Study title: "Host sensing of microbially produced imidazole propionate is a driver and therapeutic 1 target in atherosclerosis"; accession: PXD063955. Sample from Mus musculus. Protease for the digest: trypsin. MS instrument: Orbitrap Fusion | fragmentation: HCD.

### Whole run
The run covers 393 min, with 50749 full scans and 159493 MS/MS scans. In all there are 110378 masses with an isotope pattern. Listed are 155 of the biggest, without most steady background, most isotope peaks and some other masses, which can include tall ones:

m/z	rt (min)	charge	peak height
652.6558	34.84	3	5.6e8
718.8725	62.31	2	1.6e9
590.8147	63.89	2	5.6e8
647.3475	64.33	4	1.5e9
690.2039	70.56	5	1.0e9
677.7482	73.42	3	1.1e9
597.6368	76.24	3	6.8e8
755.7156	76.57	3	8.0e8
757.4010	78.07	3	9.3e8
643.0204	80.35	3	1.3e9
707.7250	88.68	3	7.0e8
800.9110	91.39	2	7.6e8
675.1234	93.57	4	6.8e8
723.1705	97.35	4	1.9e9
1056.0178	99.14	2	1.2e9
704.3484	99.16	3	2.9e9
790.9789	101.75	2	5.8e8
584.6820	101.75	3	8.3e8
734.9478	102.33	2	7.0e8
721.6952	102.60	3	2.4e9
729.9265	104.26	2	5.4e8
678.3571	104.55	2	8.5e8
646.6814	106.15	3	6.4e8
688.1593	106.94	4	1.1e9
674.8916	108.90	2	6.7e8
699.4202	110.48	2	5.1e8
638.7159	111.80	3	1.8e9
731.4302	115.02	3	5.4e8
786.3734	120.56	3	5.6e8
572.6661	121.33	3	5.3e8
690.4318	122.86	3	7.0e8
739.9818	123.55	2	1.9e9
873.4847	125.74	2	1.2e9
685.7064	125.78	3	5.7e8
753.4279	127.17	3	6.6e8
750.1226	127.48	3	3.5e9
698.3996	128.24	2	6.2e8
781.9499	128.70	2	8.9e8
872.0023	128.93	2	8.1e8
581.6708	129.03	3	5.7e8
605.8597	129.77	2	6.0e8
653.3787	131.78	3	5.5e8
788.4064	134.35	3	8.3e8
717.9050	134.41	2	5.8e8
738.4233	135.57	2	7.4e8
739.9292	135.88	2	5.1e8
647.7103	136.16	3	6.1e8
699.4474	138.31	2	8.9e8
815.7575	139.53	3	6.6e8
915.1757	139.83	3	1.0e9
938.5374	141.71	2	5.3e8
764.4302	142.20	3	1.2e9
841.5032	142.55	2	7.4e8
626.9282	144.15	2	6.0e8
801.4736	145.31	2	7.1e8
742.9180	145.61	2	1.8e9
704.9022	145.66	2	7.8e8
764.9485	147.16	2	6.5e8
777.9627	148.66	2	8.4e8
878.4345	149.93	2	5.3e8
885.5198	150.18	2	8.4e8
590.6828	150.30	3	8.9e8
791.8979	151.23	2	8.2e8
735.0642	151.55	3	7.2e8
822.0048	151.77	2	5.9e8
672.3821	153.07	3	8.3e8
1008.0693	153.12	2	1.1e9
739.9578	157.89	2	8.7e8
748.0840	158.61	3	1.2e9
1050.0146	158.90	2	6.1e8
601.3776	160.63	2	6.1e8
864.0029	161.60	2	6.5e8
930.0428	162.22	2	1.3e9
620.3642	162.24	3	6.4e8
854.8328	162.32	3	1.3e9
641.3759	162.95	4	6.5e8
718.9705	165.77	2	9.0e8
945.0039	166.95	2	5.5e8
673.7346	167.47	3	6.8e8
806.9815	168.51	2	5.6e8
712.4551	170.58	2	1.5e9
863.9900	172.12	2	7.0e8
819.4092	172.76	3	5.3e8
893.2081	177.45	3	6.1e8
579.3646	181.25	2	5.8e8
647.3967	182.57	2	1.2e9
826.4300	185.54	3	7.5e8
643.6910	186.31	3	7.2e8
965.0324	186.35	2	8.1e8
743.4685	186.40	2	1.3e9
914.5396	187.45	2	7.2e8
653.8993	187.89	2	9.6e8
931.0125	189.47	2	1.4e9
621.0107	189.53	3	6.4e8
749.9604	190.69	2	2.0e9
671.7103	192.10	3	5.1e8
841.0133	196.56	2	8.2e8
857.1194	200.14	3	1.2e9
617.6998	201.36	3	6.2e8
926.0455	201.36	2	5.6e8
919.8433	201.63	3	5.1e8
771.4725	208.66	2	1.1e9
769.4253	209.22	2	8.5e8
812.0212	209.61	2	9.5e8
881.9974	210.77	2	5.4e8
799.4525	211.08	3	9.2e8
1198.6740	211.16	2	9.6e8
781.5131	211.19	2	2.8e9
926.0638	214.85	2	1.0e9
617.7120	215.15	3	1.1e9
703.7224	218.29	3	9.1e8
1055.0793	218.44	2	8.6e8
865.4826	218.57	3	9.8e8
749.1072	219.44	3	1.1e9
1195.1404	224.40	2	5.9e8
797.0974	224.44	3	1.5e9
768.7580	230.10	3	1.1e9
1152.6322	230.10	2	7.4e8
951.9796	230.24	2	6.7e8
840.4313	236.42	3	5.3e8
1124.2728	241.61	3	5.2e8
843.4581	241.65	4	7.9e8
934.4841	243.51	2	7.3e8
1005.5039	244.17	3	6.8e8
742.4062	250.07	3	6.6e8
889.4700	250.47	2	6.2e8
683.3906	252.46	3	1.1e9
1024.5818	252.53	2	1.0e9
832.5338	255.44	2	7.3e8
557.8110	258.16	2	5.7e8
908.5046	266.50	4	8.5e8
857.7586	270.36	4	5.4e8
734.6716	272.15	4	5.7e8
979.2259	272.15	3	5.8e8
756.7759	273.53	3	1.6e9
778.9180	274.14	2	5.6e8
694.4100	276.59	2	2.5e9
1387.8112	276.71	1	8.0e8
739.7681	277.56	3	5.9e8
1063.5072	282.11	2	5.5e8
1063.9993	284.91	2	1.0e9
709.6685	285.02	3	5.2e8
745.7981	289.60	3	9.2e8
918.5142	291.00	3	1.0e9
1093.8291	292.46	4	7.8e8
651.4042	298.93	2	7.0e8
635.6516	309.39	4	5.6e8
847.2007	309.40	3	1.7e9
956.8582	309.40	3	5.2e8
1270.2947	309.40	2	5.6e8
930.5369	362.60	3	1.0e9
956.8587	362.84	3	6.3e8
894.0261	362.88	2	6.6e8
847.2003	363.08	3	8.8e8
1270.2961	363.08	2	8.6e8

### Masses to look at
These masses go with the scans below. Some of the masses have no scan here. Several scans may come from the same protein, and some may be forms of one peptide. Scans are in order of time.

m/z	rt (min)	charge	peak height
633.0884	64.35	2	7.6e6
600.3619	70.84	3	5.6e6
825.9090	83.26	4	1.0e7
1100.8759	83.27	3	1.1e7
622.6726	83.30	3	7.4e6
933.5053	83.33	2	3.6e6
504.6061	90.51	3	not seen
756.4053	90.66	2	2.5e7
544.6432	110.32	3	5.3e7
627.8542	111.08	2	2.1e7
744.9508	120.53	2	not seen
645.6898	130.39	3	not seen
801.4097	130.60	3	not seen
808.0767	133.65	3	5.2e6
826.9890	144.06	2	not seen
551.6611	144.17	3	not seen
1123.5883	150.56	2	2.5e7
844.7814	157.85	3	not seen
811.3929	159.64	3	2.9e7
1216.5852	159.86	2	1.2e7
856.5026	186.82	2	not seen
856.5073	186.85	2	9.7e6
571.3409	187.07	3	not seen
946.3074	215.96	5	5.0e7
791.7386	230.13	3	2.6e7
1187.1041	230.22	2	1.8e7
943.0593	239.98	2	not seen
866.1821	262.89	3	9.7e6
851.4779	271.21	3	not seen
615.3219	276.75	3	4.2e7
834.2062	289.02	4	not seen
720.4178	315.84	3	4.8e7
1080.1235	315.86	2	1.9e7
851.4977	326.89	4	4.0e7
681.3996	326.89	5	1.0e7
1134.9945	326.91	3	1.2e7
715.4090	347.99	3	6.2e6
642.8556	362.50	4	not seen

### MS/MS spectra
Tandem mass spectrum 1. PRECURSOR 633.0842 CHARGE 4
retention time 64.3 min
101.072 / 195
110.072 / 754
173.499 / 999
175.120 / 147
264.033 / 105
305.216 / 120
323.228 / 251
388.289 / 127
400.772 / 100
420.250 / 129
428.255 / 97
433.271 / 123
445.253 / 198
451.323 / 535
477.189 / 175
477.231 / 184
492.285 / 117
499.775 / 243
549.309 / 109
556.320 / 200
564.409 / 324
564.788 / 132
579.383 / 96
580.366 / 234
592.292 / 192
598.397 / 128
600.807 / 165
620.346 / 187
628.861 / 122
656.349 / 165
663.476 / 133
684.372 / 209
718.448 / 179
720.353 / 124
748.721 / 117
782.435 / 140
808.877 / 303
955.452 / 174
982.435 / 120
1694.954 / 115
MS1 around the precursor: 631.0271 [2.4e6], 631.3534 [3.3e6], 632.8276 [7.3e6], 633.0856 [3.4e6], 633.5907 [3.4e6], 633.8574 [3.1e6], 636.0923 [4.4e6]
Assignments: y1 +R at 175.120; y4 +AAQ at 445.253; y5 +M[Oxidation] at 592.292; y6 +Q at 720.353; b1 +[TMTpro]-Q at 433.271; b4 +TIA at 718.448; b5²⁺ +H at 428.255; b6²⁺ +Q at 492.285; b7²⁺ +Q at 556.320; b8²⁺ +Q at 620.346; b9²⁺ +Q at 684.372; y6-CH4SO at 656.349; b11-H2O²⁺ at 782.435; Imm-Q at 101.072; Imm-H at 110.072; cleaved tag at 305.216
Peptide: [TMTpro]-QTIAHQQQQLTN[Deamidated]LQM[Oxidation]AAQR, medium; or [TMTpro]-QTIAHQQQQLTNLQM[Oxidation]AAQR as its M+1 isotope, very low
The extra dalton could be deamidation or an isotope peak.
From: a variant or close relative of Poly(U)-binding-splicing factor PUF60 (Puf60, Q3UEB3), if the peptide is right

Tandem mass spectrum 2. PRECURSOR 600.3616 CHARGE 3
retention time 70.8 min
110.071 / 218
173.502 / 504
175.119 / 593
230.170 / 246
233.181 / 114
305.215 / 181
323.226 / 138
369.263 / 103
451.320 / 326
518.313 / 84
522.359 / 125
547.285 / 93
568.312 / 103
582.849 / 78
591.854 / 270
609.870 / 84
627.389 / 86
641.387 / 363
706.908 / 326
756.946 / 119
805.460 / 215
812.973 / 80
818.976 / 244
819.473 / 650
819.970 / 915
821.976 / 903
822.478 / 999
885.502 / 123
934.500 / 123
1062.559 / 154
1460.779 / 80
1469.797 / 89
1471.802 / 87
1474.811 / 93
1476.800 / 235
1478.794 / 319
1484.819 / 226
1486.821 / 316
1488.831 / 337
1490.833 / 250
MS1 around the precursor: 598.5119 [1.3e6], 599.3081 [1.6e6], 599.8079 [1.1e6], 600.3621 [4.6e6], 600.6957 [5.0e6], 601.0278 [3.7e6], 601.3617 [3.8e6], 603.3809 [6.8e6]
Assignments: y1 +R at 175.119; y4 +MVL at 518.313; y7 +STV at 805.460; y8 +E at 934.500; y9 +Q at 1062.559; b1²⁺ +[TMTpro]-K[TMTpro] at 369.263; b5²⁺ at 591.854; b6²⁺ +V at 641.387; b7²⁺ +M at 706.908; b5-H2O²⁺ at 582.849; cleaved tag at 305.215
Peptide: [TMTpro]-K[TMTpro]QESTVMVLR, high
From: Poly(U)-binding-splicing factor PUF60 (Puf60, Q3UEB3)

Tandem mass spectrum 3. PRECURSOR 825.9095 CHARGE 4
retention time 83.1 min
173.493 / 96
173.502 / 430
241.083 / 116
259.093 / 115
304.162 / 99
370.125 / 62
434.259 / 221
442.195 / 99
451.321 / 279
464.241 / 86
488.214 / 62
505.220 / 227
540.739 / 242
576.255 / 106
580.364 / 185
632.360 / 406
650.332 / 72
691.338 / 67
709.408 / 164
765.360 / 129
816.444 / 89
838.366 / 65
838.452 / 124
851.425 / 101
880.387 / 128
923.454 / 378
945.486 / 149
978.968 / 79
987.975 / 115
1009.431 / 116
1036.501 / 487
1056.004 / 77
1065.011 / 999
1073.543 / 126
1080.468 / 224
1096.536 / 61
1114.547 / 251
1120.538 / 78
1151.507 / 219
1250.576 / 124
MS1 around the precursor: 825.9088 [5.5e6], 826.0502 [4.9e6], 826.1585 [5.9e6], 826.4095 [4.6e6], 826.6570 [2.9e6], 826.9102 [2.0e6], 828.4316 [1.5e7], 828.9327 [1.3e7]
Assignments: y2 +ER at 304.162; y16²⁺ at 851.425; y18²⁺ +GS at 923.454; y19²⁺ +E at 987.975; y20²⁺ +P at 1036.501; y20³⁺ at 691.338; y21²⁺ +G at 1065.011; y22²⁺ +V at 1114.547; b1 +[TMTpro]-E at 434.259; b3 +PT at 632.360; b5 +PS at 816.444; b6 +E at 945.486; b7 +Q at 1073.543; y19-H2O²⁺ at 978.968; y21-H2O²⁺ at 1056.004; int(EE-H2O) at 241.083; int(EE) at 259.093; int(PSEQ) at 442.195
Peptide: [TMTpro]-EPTPSEQVGPEGSGSAAGESRPILTEEER, fairly high
From: UBX domain-containing protein 1 (Ubxn1, Q922Y1)

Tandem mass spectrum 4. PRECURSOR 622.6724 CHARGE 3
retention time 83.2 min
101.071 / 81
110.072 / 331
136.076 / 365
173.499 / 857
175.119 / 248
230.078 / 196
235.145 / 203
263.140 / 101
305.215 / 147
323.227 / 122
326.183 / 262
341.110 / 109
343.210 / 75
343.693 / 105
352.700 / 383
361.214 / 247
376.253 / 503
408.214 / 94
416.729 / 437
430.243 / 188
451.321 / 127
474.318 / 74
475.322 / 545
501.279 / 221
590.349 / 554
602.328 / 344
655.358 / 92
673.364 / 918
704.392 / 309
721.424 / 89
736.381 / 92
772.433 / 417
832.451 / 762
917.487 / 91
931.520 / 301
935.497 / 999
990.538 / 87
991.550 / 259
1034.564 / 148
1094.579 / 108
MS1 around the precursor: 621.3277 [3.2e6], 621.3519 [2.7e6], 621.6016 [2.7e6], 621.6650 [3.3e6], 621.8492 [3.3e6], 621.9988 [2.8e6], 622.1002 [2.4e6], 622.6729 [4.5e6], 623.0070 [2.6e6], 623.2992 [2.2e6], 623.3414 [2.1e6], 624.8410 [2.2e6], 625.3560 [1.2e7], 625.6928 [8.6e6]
Assignments: y1 +R at 175.119; y3 +PA at 343.210; y4 +S at 430.243; y5 +A at 501.279; y6 +T at 602.328; y7 +A at 673.364; y8 +V at 772.433; y9 +Y at 935.497; y10 +V at 1034.564; b1 +[TMTpro]-A at 376.253; b2 +V at 475.322; b3 +D at 590.349; b4 +N at 704.392; b5 +Q at 832.451; b6 +V at 931.520; b7 +Y at 1094.579; y3-NH3 at 326.183; y7-H2O at 655.358; y9-H2O at 917.487; int(DN) at 230.078; int(VY-CO) at 235.145; int(VY) at 263.140; Imm-Q at 101.071; Imm-Y at 136.076; cleaved tag at 305.215
Peptide: [TMTpro]-AVDNQVYVATASPAR, high
From: Omega-amidase NIT2 (Nit2, Q9JHW2)

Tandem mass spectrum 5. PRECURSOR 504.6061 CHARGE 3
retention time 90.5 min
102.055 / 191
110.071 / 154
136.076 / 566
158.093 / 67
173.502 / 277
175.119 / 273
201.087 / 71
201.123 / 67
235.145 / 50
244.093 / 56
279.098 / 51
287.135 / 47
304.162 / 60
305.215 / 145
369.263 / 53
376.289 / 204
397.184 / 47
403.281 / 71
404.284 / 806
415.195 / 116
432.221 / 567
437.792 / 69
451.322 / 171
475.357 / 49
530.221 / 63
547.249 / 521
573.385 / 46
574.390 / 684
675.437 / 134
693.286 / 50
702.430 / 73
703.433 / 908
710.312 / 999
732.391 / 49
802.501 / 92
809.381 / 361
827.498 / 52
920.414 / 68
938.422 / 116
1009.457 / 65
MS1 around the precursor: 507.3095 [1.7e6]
Assignments: y1 +R at 175.119; y2 +E at 304.162; y3 +Q at 432.221; y4 +D at 547.249; y5 +Y at 710.312; y6 +V at 809.381; y7 +E at 938.422; y8 +A at 1009.457; b1 +[TMTpro]-V at 404.284; b3 +VA at 574.390; b4 +E at 703.433; b5 +V at 802.501; y1-NH3 at 158.093; y2-NH3 at 287.135; y3-NH3 at 415.195; y4-NH3 at 530.221; y5-NH3 at 693.286; y7-H2O at 920.414; a1 at 376.289; a2 at 475.357; a4 at 675.437; int(AE) at 201.087; int(DQ) at 244.093; int(YD) at 279.098; Imm-E at 102.055; Imm-Y at 136.076; cleaved tag at 305.215
Peptide: [TMTpro]-VVAEVYDQER, high
From: Poly(U)-binding-splicing factor PUF60 (Puf60, Q3UEB3)

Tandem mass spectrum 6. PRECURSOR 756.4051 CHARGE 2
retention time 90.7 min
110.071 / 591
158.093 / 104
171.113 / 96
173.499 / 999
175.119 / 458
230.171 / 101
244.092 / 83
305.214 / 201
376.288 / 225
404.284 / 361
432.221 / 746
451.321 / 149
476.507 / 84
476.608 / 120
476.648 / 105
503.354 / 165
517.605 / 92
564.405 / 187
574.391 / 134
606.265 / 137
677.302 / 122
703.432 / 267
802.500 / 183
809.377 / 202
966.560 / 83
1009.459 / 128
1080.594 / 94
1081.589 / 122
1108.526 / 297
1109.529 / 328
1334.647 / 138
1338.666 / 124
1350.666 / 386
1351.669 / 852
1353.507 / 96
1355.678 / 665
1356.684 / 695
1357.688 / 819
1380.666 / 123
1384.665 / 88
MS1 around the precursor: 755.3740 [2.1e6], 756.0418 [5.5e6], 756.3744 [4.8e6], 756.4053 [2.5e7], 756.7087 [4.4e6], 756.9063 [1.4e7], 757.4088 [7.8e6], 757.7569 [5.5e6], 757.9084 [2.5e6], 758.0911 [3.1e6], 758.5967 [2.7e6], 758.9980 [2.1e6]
The same neutral mass as scan 5, in a different charge state and at about the same time. The peaks in common include that scan's b1, b3, b4, b5, y1, y3, y6 and y8.
Assignments: y1 +R at 175.119; y3 +QE at 432.221; y6 +VYD at 809.377; y8 +AE at 1009.459; y9 +V at 1108.526; b1 +[TMTpro]-V at 404.284; b2 +V at 503.354; b3 +A at 574.391; b4 +E at 703.432; b5 +V at 802.500; b7 +YD at 1080.594; y1-NH3 at 158.093; a1 at 376.288; cleaved tag at 305.214; b7 isotope at 1081.589; y9 isotope at 1109.529
Peptide: [TMTpro]-VVAEVYDQER, high
From: Poly(U)-binding-splicing factor PUF60 (Puf60, Q3UEB3)

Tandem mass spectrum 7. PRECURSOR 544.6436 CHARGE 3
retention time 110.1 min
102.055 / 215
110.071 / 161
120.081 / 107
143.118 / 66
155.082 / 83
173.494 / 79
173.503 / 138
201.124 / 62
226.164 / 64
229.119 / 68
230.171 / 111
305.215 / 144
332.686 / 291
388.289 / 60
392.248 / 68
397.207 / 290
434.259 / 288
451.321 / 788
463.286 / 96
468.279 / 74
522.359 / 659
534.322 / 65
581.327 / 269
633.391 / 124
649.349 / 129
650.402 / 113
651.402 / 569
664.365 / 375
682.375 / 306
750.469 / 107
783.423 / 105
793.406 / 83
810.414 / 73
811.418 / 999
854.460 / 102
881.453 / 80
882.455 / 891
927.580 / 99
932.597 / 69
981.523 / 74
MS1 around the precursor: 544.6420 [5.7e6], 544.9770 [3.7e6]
Assignments: y1 +K[TMTpro] at 451.321; y1²⁺ at 226.164; y2 +A at 522.359; y3 +E at 651.402; y4 +V at 750.469; b1 +[TMTpro]-E at 434.259; b2 +F at 581.327; b3 +T at 682.375; b4 +E at 811.418; b5 +A at 882.455; b6 +V at 981.523; y3-H2O at 633.391; b3-H2O at 664.365; b4-H2O at 793.406; a4 at 783.423; a5 at 854.460; int(VE-CO) at 201.124; int(VE) at 229.119; Imm-E at 102.055; Imm-F at 120.081; cleaved tag at 305.215
Peptide: [TMTpro]-EFTEAVEAK[TMTpro], high
From: Prohibitin 1 (Phb1, P67778)

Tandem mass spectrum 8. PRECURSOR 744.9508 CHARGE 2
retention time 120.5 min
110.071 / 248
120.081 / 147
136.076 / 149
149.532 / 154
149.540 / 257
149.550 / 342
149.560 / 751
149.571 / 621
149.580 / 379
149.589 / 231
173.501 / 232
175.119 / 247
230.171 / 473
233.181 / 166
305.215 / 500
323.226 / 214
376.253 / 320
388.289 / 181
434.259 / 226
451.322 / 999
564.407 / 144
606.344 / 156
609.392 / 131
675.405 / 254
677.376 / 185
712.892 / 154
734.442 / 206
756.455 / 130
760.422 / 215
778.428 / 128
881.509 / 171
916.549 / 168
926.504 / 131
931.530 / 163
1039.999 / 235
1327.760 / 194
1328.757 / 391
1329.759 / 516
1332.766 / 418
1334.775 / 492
Assignments: y1 +K[TMTpro] at 451.322; y2 +L at 564.407; b1 +[TMTpro]-E at 434.259; b3 +TA at 606.344; b4 +A at 677.376; b5 +T at 778.428; b5-H2O at 760.422; Imm-F at 120.081; cleaved tag at 305.215
Peptide: [TMTpro]-ETAATFLK[TMTpro], high
From: Nuclear protein localization protein 4 homolog (Nploc4, P60670)

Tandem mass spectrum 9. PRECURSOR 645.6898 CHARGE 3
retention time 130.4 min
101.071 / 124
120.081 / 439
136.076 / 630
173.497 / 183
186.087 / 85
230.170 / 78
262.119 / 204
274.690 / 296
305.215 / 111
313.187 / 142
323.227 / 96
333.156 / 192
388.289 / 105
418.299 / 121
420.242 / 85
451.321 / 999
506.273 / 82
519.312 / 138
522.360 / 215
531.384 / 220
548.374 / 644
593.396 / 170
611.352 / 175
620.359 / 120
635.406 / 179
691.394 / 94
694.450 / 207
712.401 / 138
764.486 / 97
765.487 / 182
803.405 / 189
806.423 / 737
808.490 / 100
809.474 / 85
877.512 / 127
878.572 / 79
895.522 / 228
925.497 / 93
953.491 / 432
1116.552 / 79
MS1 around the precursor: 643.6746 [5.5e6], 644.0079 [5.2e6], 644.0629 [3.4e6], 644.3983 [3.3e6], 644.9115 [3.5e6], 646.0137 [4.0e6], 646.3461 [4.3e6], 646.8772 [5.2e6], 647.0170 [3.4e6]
Assignments: y4 at 506.273; y7 +PAE at 803.405; Imm-Y at 136.076; cleaved tag at 305.215
Peptide: [TMTpro]-AVSVEAAVTPAEPYAR, low
From: Transmembrane protein 132A (Tmem132a, Q922P8), if the peptide is right

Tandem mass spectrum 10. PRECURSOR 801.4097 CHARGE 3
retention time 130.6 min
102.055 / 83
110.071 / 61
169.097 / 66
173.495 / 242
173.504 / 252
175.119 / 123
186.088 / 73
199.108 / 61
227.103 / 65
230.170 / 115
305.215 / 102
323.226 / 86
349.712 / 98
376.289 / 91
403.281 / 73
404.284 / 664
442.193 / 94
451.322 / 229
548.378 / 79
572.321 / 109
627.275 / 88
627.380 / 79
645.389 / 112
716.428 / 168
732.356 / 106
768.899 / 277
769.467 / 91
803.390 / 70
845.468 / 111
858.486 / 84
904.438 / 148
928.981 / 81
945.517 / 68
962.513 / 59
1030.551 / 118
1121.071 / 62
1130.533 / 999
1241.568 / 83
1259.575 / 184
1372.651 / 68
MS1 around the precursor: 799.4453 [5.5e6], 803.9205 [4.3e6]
Assignments: y1 +R at 175.119; y6 at 732.356; y7 +A at 803.390; y8 +T at 904.438; y10 +PE at 1130.533; y11 +E at 1259.575; y12 +L at 1372.651; b1 +[TMTpro]-V at 404.284; b4 +PGS at 645.389; b5 +A at 716.428; b6 +E at 845.468; b8 +GQ at 1030.551; y11-H2O at 1241.568; b4-H2O at 627.380; a1 at 376.289; int(GQ) at 186.088; int(EP-CO) at 199.108; int(EP) at 227.103; int(PGSAE) at 442.193; Imm-E at 102.055; cleaved tag at 305.215
Peptide: [TMTpro]-VPGSAEGQLEPETAAEEVER, fairly high
From: Transmembrane protein 132A (Tmem132a, Q922P8)

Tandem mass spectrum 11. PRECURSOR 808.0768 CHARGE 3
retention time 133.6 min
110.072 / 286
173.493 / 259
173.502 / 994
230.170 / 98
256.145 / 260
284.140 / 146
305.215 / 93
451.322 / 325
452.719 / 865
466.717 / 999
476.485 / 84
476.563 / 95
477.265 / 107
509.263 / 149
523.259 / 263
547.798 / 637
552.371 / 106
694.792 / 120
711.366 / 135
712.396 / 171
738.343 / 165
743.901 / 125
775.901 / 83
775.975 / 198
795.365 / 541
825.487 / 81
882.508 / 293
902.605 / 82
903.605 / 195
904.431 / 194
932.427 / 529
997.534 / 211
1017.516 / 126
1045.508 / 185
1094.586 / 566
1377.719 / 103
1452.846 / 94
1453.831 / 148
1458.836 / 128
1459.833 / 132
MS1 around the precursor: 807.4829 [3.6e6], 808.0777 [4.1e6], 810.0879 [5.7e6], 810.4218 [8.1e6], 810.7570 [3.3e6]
Assignments: y1 +K[TMTpro] at 451.322; y2 +T at 552.371; y3 +C[Carbamidomethyl] at 712.396; y4 +I at 825.487; y5 +G at 882.508; y6 +N[Deamidated] at 997.534; y7 +P at 1094.586; y7²⁺ at 547.798; y9 +PW at 1377.719; b4 at 738.343; b5 +G at 795.365; b6 +H at 932.427; b6²⁺ at 466.717; b7 +L at 1045.508; b7²⁺ at 523.259; a6 at 904.431; a7 at 1017.516; int(PW-CO) at 256.145; int(PW) at 284.140; Imm-H at 110.072; cleaved tag at 305.215
Peptide: [TMTpro]-SGC[Carbamidomethyl]EGHLPWPN[Deamidated]GIC[Carbamidomethyl]TK[TMTpro], high
From: Nuclear protein localization protein 4 homolog (Nploc4, P60670)

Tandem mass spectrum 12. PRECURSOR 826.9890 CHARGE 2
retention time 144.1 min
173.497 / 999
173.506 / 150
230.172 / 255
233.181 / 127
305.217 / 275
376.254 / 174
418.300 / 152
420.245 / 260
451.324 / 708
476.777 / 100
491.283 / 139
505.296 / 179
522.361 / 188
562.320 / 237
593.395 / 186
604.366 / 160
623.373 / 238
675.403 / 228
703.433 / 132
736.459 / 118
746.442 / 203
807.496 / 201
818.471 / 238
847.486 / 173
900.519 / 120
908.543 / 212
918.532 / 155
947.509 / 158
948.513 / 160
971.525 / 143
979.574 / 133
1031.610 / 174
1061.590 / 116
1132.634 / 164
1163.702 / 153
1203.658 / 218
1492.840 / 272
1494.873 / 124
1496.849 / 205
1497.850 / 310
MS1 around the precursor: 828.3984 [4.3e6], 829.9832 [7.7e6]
Assignments: y1 +K[TMTpro] at 451.324; y2 +A at 522.361; y3 +A at 593.395; b1 +[TMTpro]-A at 376.254; b2 +E at 505.296; b3 +V at 604.366; b4 +V at 703.433; b5 +D at 818.471; b6 +E at 947.509; y7-H2O at 1031.610; cleaved tag at 305.217; b6 isotope at 948.513
Peptide: [TMTpro]-AEVVDEIAAK[TMTpro], high
From: Nuclear protein localization protein 4 homolog (Nploc4, P60670)
Probably mixed in: [TMTpro]-DAALATALGDK[TMTpro], charge 2, m/z 827.49; its peaks: b2 at 491.283; b3 at 562.320; y3 at 623.373; b4 at 675.403; y4 at 736.459; b5 at 746.442; y5 at 807.496; b6 at 847.486; y6 at 908.543; b7 at 918.532; y9 at 1163.702; b10 at 1203.658

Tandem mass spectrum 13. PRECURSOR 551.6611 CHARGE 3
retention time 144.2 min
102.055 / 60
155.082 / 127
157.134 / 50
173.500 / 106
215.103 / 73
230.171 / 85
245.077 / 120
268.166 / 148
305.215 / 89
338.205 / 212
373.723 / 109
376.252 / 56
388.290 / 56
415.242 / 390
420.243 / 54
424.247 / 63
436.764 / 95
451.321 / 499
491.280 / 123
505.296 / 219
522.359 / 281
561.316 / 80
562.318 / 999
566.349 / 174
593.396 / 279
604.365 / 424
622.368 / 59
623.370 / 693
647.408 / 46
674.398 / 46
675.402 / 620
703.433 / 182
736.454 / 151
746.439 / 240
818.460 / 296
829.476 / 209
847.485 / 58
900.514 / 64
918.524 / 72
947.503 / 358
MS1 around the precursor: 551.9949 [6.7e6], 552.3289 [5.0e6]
Same neutral mass as scan 12, in a different charge state and at about the same time. Shared peaks include scan 12's b2, b3, b4, b5, b6, y1, y2 and y3.
Assignments: y1 +K[TMTpro] at 451.321; y2 +A at 522.359; y3 +A at 593.396; b1 +[TMTpro]-A at 376.252; b2 +E at 505.296; b3 +V at 604.365; b4 +V at 703.433; b5 +D at 818.460; b6 +E at 947.503; Imm-E at 102.055; cleaved tag at 305.215
Peptide: [TMTpro]-AEVVDEIAAK[TMTpro], high
From: Nuclear protein localization protein 4 homolog (Nploc4, P60670)
Probably mixed in: [TMTpro]-DAALATALGDK[TMTpro], charge 3, m/z 551.99; its peaks: b2 at 491.280; b3 at 562.318; y2 at 566.349; y3 at 623.370; b4 at 675.402; y4 at 736.454; b5 at 746.439; b6 at 847.485; b7 at 918.524

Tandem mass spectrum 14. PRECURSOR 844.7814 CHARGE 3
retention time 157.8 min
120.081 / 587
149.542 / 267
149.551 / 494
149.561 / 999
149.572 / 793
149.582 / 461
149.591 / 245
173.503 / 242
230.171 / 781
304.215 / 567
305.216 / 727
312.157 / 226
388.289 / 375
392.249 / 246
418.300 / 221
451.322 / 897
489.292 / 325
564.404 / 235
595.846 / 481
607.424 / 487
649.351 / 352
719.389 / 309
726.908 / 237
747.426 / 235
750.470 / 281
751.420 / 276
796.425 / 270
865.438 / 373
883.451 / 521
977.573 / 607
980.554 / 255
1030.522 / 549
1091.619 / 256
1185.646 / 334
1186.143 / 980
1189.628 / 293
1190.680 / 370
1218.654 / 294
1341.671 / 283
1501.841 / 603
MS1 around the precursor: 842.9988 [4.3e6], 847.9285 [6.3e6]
Assignments: y2 +K[TMTpro]R at 607.424; y2²⁺ at 304.215; y6 at 977.573; y6²⁺ at 489.292; y7 +N at 1091.619; y8 +V at 1190.680; y8²⁺ at 595.846; y11 +PVD at 1501.841; y11²⁺ at 751.420; b1 +[TMTpro]-S at 392.249; b3 +QE at 649.351; b4 +F at 796.425; b5 +S at 883.451; b6 +F at 1030.522; b9 +PVD at 1341.671; b5-H2O at 865.438; int(PVD) at 312.157; Imm-F at 120.081; cleaved tag at 305.216
Peptide: [TMTpro]-SQEFSFPVDVNPASDK[TMTpro]R as its M+1 isotope, high
From: Ankyrin repeat and KH domain containing 1 (Ankhd1, E9PUR0)

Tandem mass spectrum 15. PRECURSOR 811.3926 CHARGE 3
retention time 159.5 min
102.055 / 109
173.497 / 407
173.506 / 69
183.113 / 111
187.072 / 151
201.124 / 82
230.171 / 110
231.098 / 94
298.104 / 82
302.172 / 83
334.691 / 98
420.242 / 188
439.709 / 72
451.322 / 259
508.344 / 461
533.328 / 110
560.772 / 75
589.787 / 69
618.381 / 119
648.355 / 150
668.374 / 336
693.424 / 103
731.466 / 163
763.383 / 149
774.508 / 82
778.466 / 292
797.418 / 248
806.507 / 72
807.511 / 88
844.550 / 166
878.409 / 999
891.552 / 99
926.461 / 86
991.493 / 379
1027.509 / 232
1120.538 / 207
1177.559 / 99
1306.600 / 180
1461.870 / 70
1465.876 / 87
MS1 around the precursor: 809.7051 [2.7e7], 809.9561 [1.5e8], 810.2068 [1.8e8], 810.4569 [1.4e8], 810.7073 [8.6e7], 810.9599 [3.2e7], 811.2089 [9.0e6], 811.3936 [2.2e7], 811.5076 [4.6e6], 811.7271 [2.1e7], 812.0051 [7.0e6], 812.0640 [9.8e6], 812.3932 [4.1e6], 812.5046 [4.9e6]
Assignments: y1 +K[TMTpro] at 451.322; y2 +G at 508.344; y3 +C[Carbamidomethyl] at 668.374; y3²⁺ at 334.691; y4 +E at 797.418; y5 +E at 926.461; y6 +T at 1027.509; b1 +[TMTpro]-D at 420.242; b2 +I at 533.328; b3 +D at 648.355; b4 +D at 763.383; b5 +D at 878.409; b6 +L at 991.493; b7 +E at 1120.538; b8 +G at 1177.559; b9 +E at 1306.600; int(VT-H2O) at 183.113; int(EG) at 187.072; int(VT) at 201.124; int(TE) at 231.098; Imm-E at 102.055
Peptide: [TMTpro]-DIDDDLEGEVTEEC[Carbamidomethyl]GK[TMTpro], high
From: Poly(U)-binding-splicing factor PUF60 (Puf60, Q3UEB3)

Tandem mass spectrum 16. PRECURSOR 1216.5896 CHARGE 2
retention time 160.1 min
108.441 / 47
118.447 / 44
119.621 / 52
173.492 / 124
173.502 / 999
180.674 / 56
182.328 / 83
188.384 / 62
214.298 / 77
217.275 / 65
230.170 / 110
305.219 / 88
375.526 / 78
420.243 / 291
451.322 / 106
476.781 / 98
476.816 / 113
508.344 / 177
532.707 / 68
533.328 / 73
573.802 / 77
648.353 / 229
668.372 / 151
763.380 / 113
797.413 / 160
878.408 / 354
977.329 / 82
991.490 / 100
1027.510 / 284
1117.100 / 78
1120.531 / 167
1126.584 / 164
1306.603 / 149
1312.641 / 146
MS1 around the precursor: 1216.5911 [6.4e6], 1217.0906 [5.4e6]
Same neutral mass as scan 15, in a different charge state. Recurring here: that scan's b6, b7, b9, y1, y2, y3, y4 and y6.
Assignments: y1 +K[TMTpro] at 451.322; y2 +G at 508.344; y3 +C[Carbamidomethyl] at 668.372; y4 +E at 797.413; y6 +TE at 1027.510; y7 +V at 1126.584; y9 +GE at 1312.641; b1 +[TMTpro]-D at 420.243; b2 +I at 533.328; b3 +D at 648.353; b4 +D at 763.380; b5 +D at 878.408; b6 +L at 991.490; b7 +E at 1120.531; b9 +GE at 1306.603
Peptide: [TMTpro]-DIDDDLEGEVTEEC[Carbamidomethyl]GK[TMTpro], high
From: Poly(U)-binding-splicing factor PUF60 (Puf60, Q3UEB3)

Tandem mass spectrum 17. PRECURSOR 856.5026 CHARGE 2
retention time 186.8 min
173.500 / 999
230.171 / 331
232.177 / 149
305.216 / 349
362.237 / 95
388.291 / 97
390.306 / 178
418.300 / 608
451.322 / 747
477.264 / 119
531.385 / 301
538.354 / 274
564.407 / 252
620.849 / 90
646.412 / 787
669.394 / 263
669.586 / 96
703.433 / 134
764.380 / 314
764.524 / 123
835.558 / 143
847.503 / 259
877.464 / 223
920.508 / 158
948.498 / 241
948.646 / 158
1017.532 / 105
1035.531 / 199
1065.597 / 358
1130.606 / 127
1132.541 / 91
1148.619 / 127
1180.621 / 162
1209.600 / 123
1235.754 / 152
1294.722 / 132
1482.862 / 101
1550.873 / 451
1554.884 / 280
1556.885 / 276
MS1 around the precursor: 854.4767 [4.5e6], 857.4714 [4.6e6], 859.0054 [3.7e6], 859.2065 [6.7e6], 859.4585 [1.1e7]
Assignments: y1 +K[TMTpro] at 451.322; y2 +L at 564.407; y4 +SL at 764.524; y5 +A at 835.558; y6 +I at 948.646; y9 +TGE at 1235.754; b1 +[TMTpro]-G at 362.237; b2 +D at 477.264; b5 +TGE at 764.380; b6 +I at 877.464; b7 +A at 948.498; b8 +S at 1035.531; b9 +L at 1148.619; b9-H2O at 1130.606; a7 at 920.508; prec-H2O²⁺ at 847.503; cleaved tag at 305.216
Peptide: [TMTpro]-GDTGEIASLLK[TMTpro], fairly high
From: NGFI-A-binding protein 2 (Nab2, Q61127)

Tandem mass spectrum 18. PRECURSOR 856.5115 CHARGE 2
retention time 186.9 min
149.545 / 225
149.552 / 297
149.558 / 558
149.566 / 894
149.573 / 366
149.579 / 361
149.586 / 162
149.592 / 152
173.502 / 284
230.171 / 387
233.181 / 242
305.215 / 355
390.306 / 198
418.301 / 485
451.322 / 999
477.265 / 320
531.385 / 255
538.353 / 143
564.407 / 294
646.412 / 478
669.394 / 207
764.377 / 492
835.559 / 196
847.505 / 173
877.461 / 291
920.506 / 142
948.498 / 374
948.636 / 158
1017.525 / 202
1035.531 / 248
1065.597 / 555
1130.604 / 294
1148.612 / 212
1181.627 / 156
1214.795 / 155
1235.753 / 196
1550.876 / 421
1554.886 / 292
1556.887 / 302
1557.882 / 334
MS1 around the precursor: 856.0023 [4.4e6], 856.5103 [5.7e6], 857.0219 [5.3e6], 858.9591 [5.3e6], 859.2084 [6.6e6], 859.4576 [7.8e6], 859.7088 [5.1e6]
The same precursor as scan 17 and at about the same time. Shared peaks include that scan's b7, b8, b9, y1, y2, y5, y6 and y9.
Assignments: y1 +K[TMTpro] at 451.322; y2 +L at 564.407; y5 +ASL at 835.559; y6 +I at 948.636; y9 +TGE at 1235.753; b2 +[TMTpro]-GD at 477.265; b5 +TGE at 764.377; b6 +I at 877.461; b7 +A at 948.498; b8 +S at 1035.531; b9 +L at 1148.612; b8-H2O at 1017.525; b9-H2O at 1130.604; a7 at 920.506; prec-H2O²⁺ at 847.505; cleaved tag at 305.215
Peptide: [TMTpro]-GDTGEIASLLK[TMTpro], high
From: NGFI-A-binding protein 2 (Nab2, Q61127)

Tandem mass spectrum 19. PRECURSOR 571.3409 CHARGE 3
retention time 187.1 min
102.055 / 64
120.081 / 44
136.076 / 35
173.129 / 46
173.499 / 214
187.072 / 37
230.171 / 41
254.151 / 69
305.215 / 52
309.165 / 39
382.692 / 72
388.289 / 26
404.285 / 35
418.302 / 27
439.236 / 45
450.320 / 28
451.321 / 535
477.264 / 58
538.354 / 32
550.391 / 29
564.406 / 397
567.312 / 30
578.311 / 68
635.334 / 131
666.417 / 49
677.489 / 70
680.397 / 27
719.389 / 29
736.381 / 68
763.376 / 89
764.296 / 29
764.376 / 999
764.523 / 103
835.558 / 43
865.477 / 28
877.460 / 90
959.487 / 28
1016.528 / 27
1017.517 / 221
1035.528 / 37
The same neutral mass as scan 18, at another charge and at about the same time. The peaks in common include scan 18's b2, b5, b6, b8, y1, y2 and y5.
Assignments: y1 +K[TMTpro] at 451.321; y2 +L at 564.406; y3 +L at 677.489; y4 +S at 764.523; y5 +A at 835.558; b2 +[TMTpro]-GD at 477.264; b3 +T at 578.311; b4 +G at 635.334; b5 +E at 764.376; b6 +I at 877.460; b8 +AS at 1035.528; b8-H2O at 1017.517; a5 at 736.381; int(GE) at 187.072; Imm-E at 102.055; cleaved tag at 305.215
Peptide: [TMTpro]-GDTGEIASLLK[TMTpro], high
From: NGFI-A-binding protein 2 (Nab2, Q61127)

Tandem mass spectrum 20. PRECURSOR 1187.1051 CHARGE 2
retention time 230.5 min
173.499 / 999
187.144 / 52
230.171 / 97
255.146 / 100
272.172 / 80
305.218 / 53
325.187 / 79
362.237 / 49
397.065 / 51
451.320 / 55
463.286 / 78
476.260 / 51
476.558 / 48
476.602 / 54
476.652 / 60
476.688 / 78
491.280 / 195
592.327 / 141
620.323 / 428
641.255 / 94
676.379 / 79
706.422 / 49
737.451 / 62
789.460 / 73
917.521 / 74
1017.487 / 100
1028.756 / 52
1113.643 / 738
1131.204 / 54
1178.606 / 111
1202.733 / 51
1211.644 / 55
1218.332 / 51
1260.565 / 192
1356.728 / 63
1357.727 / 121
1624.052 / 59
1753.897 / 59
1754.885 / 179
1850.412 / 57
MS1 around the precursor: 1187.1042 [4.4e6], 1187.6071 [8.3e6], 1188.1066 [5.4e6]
Assignments: y2 +PR at 272.172; y4 +GF at 476.260; y6 +LS at 676.379; y7 +L at 789.460; y8 +Q at 917.521; y10 +PV at 1113.643; y12 +QD at 1356.728; y16 at 1753.897; b1 +[TMTpro]-G at 362.237; b2 +E at 491.280; b3 +E at 620.323; b7 at 1017.487; b9 +QD at 1260.565; y2-NH3 at 255.146; y11-NH3 at 1211.644; a2 at 463.286; a3 at 592.327; int(PVQ) at 325.187; int(PGQDQD) at 641.255
Peptide: [TMTpro]-GEEPGQDQDPVQLLSGFPR, high
From: UBX domain-containing protein 1 (Ubxn1, Q922Y1)

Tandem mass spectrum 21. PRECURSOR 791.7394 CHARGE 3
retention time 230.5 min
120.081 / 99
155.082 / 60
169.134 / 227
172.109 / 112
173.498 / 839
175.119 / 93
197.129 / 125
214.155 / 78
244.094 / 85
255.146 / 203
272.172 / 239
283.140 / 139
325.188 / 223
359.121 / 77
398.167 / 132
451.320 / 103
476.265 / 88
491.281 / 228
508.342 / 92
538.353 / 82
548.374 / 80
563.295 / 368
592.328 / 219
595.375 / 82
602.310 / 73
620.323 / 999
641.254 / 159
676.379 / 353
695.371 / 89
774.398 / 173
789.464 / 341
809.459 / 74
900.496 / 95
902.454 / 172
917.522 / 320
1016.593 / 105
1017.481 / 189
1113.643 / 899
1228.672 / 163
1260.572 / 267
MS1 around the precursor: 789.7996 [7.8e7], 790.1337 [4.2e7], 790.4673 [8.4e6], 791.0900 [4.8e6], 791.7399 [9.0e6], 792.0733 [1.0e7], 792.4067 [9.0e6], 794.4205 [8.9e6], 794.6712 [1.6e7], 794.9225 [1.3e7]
The same neutral mass as scan 20, in a different charge state and at about the same time. The peaks in common include scan 20's b7, b9, y2, y4, y6, y7, y8 and y10.
Assignments: y1 +R at 175.119; y2 +P at 272.172; y4 +GF at 476.265; y5 +S at 563.295; y6 +L at 676.379; y7 +L at 789.464; y8 +Q at 917.522; y9 +V at 1016.593; y10 +P at 1113.643; y11 +D at 1228.672; b2 +[TMTpro]-GE at 491.281; b3 +E at 620.323; b5 +PG at 774.398; b6 +Q at 902.454; b7 +D at 1017.481; b9 +QD at 1260.572; y2-NH3 at 255.146; y8-NH3 at 900.496; b3-H2O at 602.310; a3 at 592.328; int(PG) at 155.082; int(PV-CO) at 169.134; int(PV) at 197.129; int(QD) at 244.094; int(PGQ) at 283.140; int(PVQ) at 325.188; int(DQD) at 359.121; int(PGQD) at 398.167; int(PGQDQD) at 641.254; Imm-F at 120.081
Peptide: [TMTpro]-GEEPGQDQDPVQLLSGFPR, high
From: UBX domain-containing protein 1 (Ubxn1, Q922Y1)

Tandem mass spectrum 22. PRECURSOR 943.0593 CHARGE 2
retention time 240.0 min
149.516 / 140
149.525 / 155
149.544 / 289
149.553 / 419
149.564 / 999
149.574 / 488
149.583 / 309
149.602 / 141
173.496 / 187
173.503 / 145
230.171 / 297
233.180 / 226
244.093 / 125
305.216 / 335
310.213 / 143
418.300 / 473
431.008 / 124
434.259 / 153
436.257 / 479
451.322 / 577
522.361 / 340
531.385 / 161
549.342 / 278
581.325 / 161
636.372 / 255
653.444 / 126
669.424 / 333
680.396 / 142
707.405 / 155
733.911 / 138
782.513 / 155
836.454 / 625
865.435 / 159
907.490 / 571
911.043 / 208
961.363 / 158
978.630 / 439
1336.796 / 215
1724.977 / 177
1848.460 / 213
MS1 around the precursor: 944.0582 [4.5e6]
Assignments: y1 +K[TMTpro] at 451.322; y2 +A at 522.361; y3 +F at 669.424; y4 +L at 782.513; y6 +PV at 978.630; y10 at 1336.796; b1 +[TMTpro]-M at 436.257; b2 +I at 549.342; b3 +S at 636.372; b4 +A at 707.405; b5 +E at 836.454; b6 +A at 907.490; int(PVL) at 310.213; cleaved tag at 305.216
Peptide: [TMTpro]-MISAEAPVLFAK[TMTpro], high
From: Nuclear transcription factor Y subunit gamma (Nfyc, P70353)

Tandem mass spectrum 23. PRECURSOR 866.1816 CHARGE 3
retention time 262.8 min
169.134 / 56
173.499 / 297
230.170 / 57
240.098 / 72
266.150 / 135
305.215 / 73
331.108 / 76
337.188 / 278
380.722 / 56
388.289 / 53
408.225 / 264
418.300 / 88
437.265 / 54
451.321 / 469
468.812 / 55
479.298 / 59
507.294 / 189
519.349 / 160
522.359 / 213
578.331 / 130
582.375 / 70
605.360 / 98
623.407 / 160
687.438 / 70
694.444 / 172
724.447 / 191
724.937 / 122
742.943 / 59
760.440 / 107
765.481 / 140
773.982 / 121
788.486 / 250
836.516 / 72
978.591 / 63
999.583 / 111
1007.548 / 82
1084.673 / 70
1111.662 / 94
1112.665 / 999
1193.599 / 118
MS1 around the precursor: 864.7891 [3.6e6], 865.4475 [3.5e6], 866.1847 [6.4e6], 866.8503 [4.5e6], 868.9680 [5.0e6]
Assignments: y1 +K[TMTpro] at 451.321; y2 +A at 522.359; y3 +T at 623.407; y4 +A at 694.444; y5 +A at 765.481; y6 +A at 836.516; y8 +AA at 978.591; y14²⁺ at 742.943; b1 +[TMTpro]-L at 418.300; b2 +T at 519.349; b4 +PA at 687.438; b5 +T at 788.486; b8 +PGG at 999.583; b9 +L at 1112.665; a9 at 1084.673; int(PPA) at 266.150; int(PPAA) at 337.188; int(PPAAA) at 408.225; int(PPAAAV) at 507.294; cleaved tag at 305.215
Peptide: [TMTpro]-LTPATPGGLPPAAAVAAAAATAK[TMTpro], high
From: Poly(U)-binding-splicing factor PUF60 (Puf60, Q3UEB3)

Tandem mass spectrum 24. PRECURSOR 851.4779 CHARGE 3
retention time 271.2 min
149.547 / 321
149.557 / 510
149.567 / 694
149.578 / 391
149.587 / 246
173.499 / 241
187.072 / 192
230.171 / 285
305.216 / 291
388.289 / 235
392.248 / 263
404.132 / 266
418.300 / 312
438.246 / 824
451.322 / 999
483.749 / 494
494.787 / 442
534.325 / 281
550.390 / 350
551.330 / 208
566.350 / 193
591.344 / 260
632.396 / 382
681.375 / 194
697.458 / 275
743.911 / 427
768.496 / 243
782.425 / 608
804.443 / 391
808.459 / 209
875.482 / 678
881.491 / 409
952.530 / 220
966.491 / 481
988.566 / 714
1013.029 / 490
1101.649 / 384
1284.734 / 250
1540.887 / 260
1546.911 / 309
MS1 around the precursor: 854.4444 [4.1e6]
Assignments: y1 +K[TMTpro] at 451.322; y2 +D at 566.350; y3 +D at 681.375; y4 +T at 782.425; y5 +V at 881.491; y6 +A at 952.530; b1 +[TMTpro]-S at 392.248; b5 at 804.443; b6 +A at 875.482; b7 +I at 988.566; b8 +L at 1101.649; cleaved tag at 305.216
Peptide: [TMTpro]-SPLSDAILGEQALAVTDDK[TMTpro] as its M+1 isotope, high
From: Transmembrane protein 132A (Tmem132a, Q922P8)

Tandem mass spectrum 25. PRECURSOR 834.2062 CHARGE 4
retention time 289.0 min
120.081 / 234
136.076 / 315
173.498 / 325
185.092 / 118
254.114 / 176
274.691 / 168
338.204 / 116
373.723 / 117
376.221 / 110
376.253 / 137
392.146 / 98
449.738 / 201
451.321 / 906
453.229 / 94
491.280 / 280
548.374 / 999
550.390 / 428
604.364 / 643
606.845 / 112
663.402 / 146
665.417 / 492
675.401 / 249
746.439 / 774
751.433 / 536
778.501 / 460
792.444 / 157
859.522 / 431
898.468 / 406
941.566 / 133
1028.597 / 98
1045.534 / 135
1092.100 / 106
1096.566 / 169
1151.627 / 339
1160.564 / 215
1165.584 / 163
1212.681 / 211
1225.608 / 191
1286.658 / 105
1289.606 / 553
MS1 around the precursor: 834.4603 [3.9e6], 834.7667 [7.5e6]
Assignments: y1 +K[TMTpro] at 451.321; y2 +P at 548.374; y2²⁺ at 274.691; y3 +D at 663.402; y4 +E at 792.444; y17²⁺ at 1092.100; b1 +[TMTpro]-A at 376.253; b3 +EV at 604.364; b4 +A at 675.401; b5 +A at 746.439; b6 +I at 859.522; b8 +YE at 1151.627; Imm-Y at 136.076
Peptide: [TMTpro]-AEVAAIYEPPQIGTQNSLELLEDPK[TMTpro], fairly high
From: Nuclear protein localization protein 4 homolog (Nploc4, P60670)
Probably mixed in: [TMTpro]-ADIFM[Oxidation]FDEPSSYLDVK[TMTpro], charge 3, m/z 834.43; its peaks: b2 at 491.280; y2 at 550.390; y3 at 665.417; b4 at 751.433; y4 at 778.501; b5 at 898.468; y5 at 941.566; y6 at 1028.597; b6 at 1045.534; b7 at 1160.564; y8 at 1212.681; b8 at 1289.606

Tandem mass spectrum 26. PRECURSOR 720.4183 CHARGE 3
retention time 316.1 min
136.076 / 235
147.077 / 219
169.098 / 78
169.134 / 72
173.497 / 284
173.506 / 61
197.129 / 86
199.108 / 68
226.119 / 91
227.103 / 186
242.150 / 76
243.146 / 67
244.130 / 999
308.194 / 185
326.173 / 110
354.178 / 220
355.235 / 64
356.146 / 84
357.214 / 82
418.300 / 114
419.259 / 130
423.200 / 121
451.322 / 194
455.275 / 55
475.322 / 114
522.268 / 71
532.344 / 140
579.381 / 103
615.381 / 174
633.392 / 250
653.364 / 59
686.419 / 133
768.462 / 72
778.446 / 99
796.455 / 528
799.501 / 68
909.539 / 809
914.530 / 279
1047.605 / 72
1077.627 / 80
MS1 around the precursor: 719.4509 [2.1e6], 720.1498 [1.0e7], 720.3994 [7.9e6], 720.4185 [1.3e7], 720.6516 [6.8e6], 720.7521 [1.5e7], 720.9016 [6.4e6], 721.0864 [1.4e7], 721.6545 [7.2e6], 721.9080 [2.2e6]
Assignments: y1 +Q at 147.077; y2 +P at 244.130; y3 +L at 357.214; b1 +[TMTpro]-N at 419.259; b2 +I at 532.344; b3 +T at 633.392; b4 +Y at 796.455; b5 +L at 909.539; b7 +PA at 1077.627; y2-H2O at 226.119; y2-NH3 at 227.103; b3-H2O at 615.381; b4-H2O at 778.446; a4 at 768.462; int(PA) at 169.098; int(LQ) at 242.150; int(PAGQ) at 354.178; int(LLQ) at 355.235; Imm-Y at 136.076
Peptide: [TMTpro]-NITYLPAGQSVLLQLPQ, high
From: Prohibitin 1 (Phb1, P67778)
Probably mixed in: [TMTpro]-LGPGGLDPVEVYESLPEELQK[TMTpro], charge 4, m/z 720.15; its peaks: y1 at 451.322; b2 at 475.322; y2 at 579.381; b5 at 686.419; b6 at 799.501; b7 at 914.530; y6 at 1047.605

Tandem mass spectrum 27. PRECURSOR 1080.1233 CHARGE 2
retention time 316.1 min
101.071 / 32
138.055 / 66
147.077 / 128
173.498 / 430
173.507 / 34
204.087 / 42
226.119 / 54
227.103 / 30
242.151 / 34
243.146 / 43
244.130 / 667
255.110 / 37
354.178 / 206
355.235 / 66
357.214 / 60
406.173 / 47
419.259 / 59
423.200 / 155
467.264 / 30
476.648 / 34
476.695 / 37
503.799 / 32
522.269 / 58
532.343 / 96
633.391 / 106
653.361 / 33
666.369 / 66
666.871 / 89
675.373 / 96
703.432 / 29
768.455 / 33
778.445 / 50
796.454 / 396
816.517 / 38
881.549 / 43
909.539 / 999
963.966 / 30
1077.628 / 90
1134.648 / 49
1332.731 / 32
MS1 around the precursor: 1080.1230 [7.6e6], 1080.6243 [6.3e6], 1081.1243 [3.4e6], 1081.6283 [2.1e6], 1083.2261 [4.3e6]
Same neutral mass as scan 26, at another charge and at about the same time. The peaks in common include that scan's b2, b3, b4, b5, b7, y1, y2 and y3.
Assignments: y1 +Q at 147.077; y2 +P at 244.130; y3 +L at 357.214; b1 +[TMTpro]-N at 419.259; b2 +I at 532.343; b3 +T at 633.391; b4 +Y at 796.454; b5 +L at 909.539; b7 +PA at 1077.628; b8 +G at 1134.648; y2-H2O at 226.119; y2-NH3 at 227.103; y4-H2O at 467.264; b4-H2O at 778.445; a4 at 768.455; a5 at 881.549; int(LQ) at 242.151; int(PAGQ) at 354.178; int(LLQ) at 355.235; Imm-Q at 101.071
Peptide: [TMTpro]-NITYLPAGQSVLLQLPQ, high
From: Prohibitin 1 (Phb1, P67778)

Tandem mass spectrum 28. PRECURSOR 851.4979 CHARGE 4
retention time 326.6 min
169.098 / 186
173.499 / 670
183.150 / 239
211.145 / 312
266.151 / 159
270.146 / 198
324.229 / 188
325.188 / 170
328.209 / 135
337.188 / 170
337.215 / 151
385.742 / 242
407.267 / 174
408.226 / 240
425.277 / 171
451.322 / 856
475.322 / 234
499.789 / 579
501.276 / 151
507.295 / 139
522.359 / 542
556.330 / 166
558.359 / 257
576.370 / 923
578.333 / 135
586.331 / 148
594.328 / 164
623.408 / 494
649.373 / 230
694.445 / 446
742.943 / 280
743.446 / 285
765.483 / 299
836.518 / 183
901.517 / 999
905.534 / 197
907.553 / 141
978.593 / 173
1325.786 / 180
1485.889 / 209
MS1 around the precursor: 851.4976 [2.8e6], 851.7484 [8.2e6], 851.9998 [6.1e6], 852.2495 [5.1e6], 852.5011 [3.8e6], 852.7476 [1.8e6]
Compared with scan 23, this peptide measures about 806.44 Da heavier. The peaks in common include that scan's y1, y2, y3, y4, y5, y6, y8 and y14²⁺. Shifted by that mass: that scan's b2 to 1325.786 (b10 here).
Assignments: y1 +K[TMTpro] at 451.322; y2 +A at 522.359; y3 +T at 623.408; y4 +A at 694.445; y5 +A at 765.483; y6 +A at 836.518; y7 +A at 907.553; y8 +A at 978.593; y14²⁺ at 742.943; b2 +[TMTpro]-AV at 475.322; b3 +T at 576.370; b6 +PPM at 901.517; b10 at 1325.786; b3-H2O at 558.359; int(PA) at 169.098; int(PL-CO) at 183.150; int(PL) at 211.145; int(PPA) at 266.151; int(TPA) at 270.146; int(PLL) at 324.229; int(PGGL) at 325.188; int(PPAA) at 337.188; int(PPAAA) at 408.226; int(PLLT) at 425.277; int(PPAAAV) at 507.295; int(PPMPLL) at 649.373; y14²⁺ isotope at 743.446
Peptide: [TMTpro]-AVTPPMPLLTPATPGGLPPAAAVAAAAATAK[TMTpro], fairly high
From: Poly(U)-binding-splicing factor PUF60 (Puf60, Q3UEB3)

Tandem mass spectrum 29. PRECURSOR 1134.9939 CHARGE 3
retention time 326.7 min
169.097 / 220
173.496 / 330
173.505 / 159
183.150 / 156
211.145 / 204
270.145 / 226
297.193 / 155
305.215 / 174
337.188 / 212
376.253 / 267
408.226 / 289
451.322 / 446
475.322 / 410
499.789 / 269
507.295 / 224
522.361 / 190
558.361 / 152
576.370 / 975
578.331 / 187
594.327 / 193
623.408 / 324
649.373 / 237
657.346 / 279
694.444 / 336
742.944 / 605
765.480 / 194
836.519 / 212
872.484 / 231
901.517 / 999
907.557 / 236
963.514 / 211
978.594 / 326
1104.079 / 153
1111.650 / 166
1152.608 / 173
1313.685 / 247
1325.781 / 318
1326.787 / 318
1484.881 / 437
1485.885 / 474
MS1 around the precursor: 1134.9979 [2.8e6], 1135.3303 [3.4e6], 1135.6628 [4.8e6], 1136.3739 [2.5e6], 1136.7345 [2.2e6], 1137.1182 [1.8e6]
Same neutral mass as scan 28, in a different charge state and at about the same time. Recurring here: that scan's y2, y3, y4, y5, y6, y7, y8 and y14²⁺.
Assignments: y1 +K[TMTpro] at 451.322; y2 +A at 522.361; y3 +T at 623.408; y4 +A at 694.444; y5 +A at 765.480; y6 +A at 836.519; y7 +A at 907.557; y8 +A at 978.594; y14 at 1484.881; y14²⁺ at 742.944; b1 +[TMTpro]-A at 376.253; b2 +V at 475.322; b3 +T at 576.370; b6 +PPM at 901.517; b8 +PL at 1111.650; b10 +LT at 1325.781; b3-H2O at 558.361; int(PA) at 169.097; int(PL-CO) at 183.150; int(PL) at 211.145; int(TPA) at 270.145; int(PPAA) at 337.188; int(PPAAA) at 408.226; int(PPAAAV) at 507.295; int(PPMPLL) at 649.373; cleaved tag at 305.215; b10 isotope at 1326.787; y14 isotope at 1485.885
Peptide: [TMTpro]-AVTPPMPLLTPATPGGLPPAAAVAAAAATAK[TMTpro], high
From: Poly(U)-binding-splicing factor PUF60 (Puf60, Q3UEB3)

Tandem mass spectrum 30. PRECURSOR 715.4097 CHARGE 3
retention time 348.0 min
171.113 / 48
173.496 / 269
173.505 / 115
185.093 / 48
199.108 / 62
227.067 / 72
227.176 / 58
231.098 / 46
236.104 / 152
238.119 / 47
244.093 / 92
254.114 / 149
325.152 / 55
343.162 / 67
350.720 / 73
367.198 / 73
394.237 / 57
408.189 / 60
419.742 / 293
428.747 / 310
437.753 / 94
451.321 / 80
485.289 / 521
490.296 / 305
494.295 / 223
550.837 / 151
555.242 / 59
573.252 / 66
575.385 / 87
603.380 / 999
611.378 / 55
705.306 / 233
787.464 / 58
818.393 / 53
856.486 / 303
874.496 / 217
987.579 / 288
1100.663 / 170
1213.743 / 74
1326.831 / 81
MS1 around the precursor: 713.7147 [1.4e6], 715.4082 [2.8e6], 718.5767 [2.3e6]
Assignments: y7 at 705.306; y8 +L at 818.393; b2 +[TMTpro]-GQ at 490.296; b3 +I at 603.380; b5 +PS at 787.464; b6 +S at 874.496; b7 +L at 987.579; b8 +L at 1100.663; b9 +L at 1213.743; b10 +L at 1326.831; y2-H2O at 244.093; b6-H2O at 856.486; a3 at 575.385; int(PT-CO) at 171.113; int(PS) at 185.093; int(PT) at 199.108; int(LL) at 227.176; int(TE) at 231.098; int(PTGS) at 343.162; int(PTGSTE) at 573.252; int(PSSLLL) at 611.378
Peptide: [TMTpro]-GQIPSSLLLLLPTGSTEN, high
From: Ataxin 2 (Atxn2, F6U2C2)

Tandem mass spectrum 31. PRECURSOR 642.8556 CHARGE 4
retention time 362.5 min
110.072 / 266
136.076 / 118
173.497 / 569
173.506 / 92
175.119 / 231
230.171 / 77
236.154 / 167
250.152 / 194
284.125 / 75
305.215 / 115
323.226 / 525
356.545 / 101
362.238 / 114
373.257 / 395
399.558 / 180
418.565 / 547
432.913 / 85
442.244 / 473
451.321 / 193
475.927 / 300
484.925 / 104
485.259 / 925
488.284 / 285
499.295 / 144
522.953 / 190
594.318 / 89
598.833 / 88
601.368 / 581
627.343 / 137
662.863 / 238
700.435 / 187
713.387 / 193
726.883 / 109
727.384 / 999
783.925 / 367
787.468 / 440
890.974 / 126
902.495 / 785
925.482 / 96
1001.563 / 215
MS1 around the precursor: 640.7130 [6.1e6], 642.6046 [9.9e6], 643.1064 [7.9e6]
Assignments: no ion series assigned
Peptide: unassigned

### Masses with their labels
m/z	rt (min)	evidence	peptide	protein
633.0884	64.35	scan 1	[TMTpro]-QTIAHQQQQLTN[Deamidated]LQM[Oxidation]AAQR (uncertain)	a variant or close relative of Puf60, if the peptide is right
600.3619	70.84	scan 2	[TMTpro]-K[TMTpro]QESTVMVLR	Puf60
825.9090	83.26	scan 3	[TMTpro]-EPTPSEQVGPEGSGSAAGESRPILTEEER	Ubxn1
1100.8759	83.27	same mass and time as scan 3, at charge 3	[TMTpro]-EPTPSEQVGPEGSGSAAGESRPILTEEER	Ubxn1
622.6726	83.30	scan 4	[TMTpro]-AVDNQVYVATASPAR	Nit2
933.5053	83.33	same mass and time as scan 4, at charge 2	[TMTpro]-AVDNQVYVATASPAR	Nit2
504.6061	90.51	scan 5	[TMTpro]-VVAEVYDQER	Puf60
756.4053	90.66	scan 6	[TMTpro]-VVAEVYDQER	Puf60
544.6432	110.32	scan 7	[TMTpro]-EFTEAVEAK[TMTpro]	Phb1
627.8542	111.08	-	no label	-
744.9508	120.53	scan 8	[TMTpro]-ETAATFLK[TMTpro]	Nploc4
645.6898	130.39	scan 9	[TMTpro]-AVSVEAAVTPAEPYAR (uncertain)	Tmem132a, if the peptide is right
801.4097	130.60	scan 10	[TMTpro]-VPGSAEGQLEPETAAEEVER	Tmem132a
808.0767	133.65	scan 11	[TMTpro]-SGC[Carbamidomethyl]EGHLPWPN[Deamidated]GIC[Carbamidomethyl]TK[TMTpro]	Nploc4
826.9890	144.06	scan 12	[TMTpro]-AEVVDEIAAK[TMTpro]	Nploc4
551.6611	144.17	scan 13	[TMTpro]-AEVVDEIAAK[TMTpro]	Nploc4
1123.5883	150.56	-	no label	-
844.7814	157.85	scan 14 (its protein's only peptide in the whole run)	[TMTpro]-SQEFSFPVDVNPASDK[TMTpro]R as its M+1 isotope	Ankhd1 (rests on one peptide)
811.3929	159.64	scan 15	[TMTpro]-DIDDDLEGEVTEEC[Carbamidomethyl]GK[TMTpro]	Puf60
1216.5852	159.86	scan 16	[TMTpro]-DIDDDLEGEVTEEC[Carbamidomethyl]GK[TMTpro]	Puf60
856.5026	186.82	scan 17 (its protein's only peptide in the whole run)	[TMTpro]-GDTGEIASLLK[TMTpro]	Nab2 (rests on one peptide)
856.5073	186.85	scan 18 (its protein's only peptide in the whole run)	[TMTpro]-GDTGEIASLLK[TMTpro]	Nab2 (rests on one peptide)
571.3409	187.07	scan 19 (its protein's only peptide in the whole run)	[TMTpro]-GDTGEIASLLK[TMTpro]	Nab2 (rests on one peptide)
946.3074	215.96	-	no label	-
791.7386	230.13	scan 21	[TMTpro]-GEEPGQDQDPVQLLSGFPR	Ubxn1
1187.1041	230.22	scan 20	[TMTpro]-GEEPGQDQDPVQLLSGFPR	Ubxn1
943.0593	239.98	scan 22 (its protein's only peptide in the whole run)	[TMTpro]-MISAEAPVLFAK[TMTpro]	Nfyc (rests on one peptide)
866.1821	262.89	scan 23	[TMTpro]-LTPATPGGLPPAAAVAAAAATAK[TMTpro]	Puf60
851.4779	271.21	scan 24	[TMTpro]-SPLSDAILGEQALAVTDDK[TMTpro] as its M+1 isotope	Tmem132a
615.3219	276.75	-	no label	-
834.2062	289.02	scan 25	[TMTpro]-AEVAAIYEPPQIGTQNSLELLEDPK[TMTpro]	Nploc4
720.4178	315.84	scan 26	[TMTpro]-NITYLPAGQSVLLQLPQ	Phb1
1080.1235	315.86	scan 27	[TMTpro]-NITYLPAGQSVLLQLPQ	Phb1
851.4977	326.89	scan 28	[TMTpro]-AVTPPMPLLTPATPGGLPPAAAVAAAAATAK[TMTpro]	Puf60
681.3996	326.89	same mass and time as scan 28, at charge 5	[TMTpro]-AVTPPMPLLTPATPGGLPPAAAVAAAAATAK[TMTpro]	Puf60
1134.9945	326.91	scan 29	[TMTpro]-AVTPPMPLLTPATPGGLPPAAAVAAAAATAK[TMTpro]	Puf60
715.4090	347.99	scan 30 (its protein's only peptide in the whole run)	[TMTpro]-GQIPSSLLLLLPTGSTEN	Atxn2 (rests on one peptide)
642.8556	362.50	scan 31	no label	-

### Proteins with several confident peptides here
- Scans 2, 5, 6, 15, 16, 23, 28 and 29: 5 peptides of Poly(U)-binding-splicing factor PUF60 (Puf60, Q3UEB3). These scans cover residues 307-337, 463-472, 479-494 and 547-556 of its 564 residues. Scan 1 may belong here too.
- Scans 3, 20 and 21: 2 peptides of UBX domain-containing protein 1 (Ubxn1, Q922Y1). These scans cover residues 63-91 and 248-266 of its 297 residues.
- Scans 7, 26 and 27: 2 peptides of Prohibitin 1 (Phb1, P67778). These scans cover residues 178-186 and 256-272 of its 272 residues.
- Scans 8, 11, 12, 13 and 25: 4 peptides of Nuclear protein localization protein 4 homolog (Nploc4, P60670). These scans cover residues 24-31, 192-207 and 268-302 of its 608 residues.
- Scans 10 and 24: 2 peptides of Transmembrane protein 132A (Tmem132a, Q922P8). These scans cover residues 510-529 and 610-628 of its 1018 residues. Scan 9 may belong here too.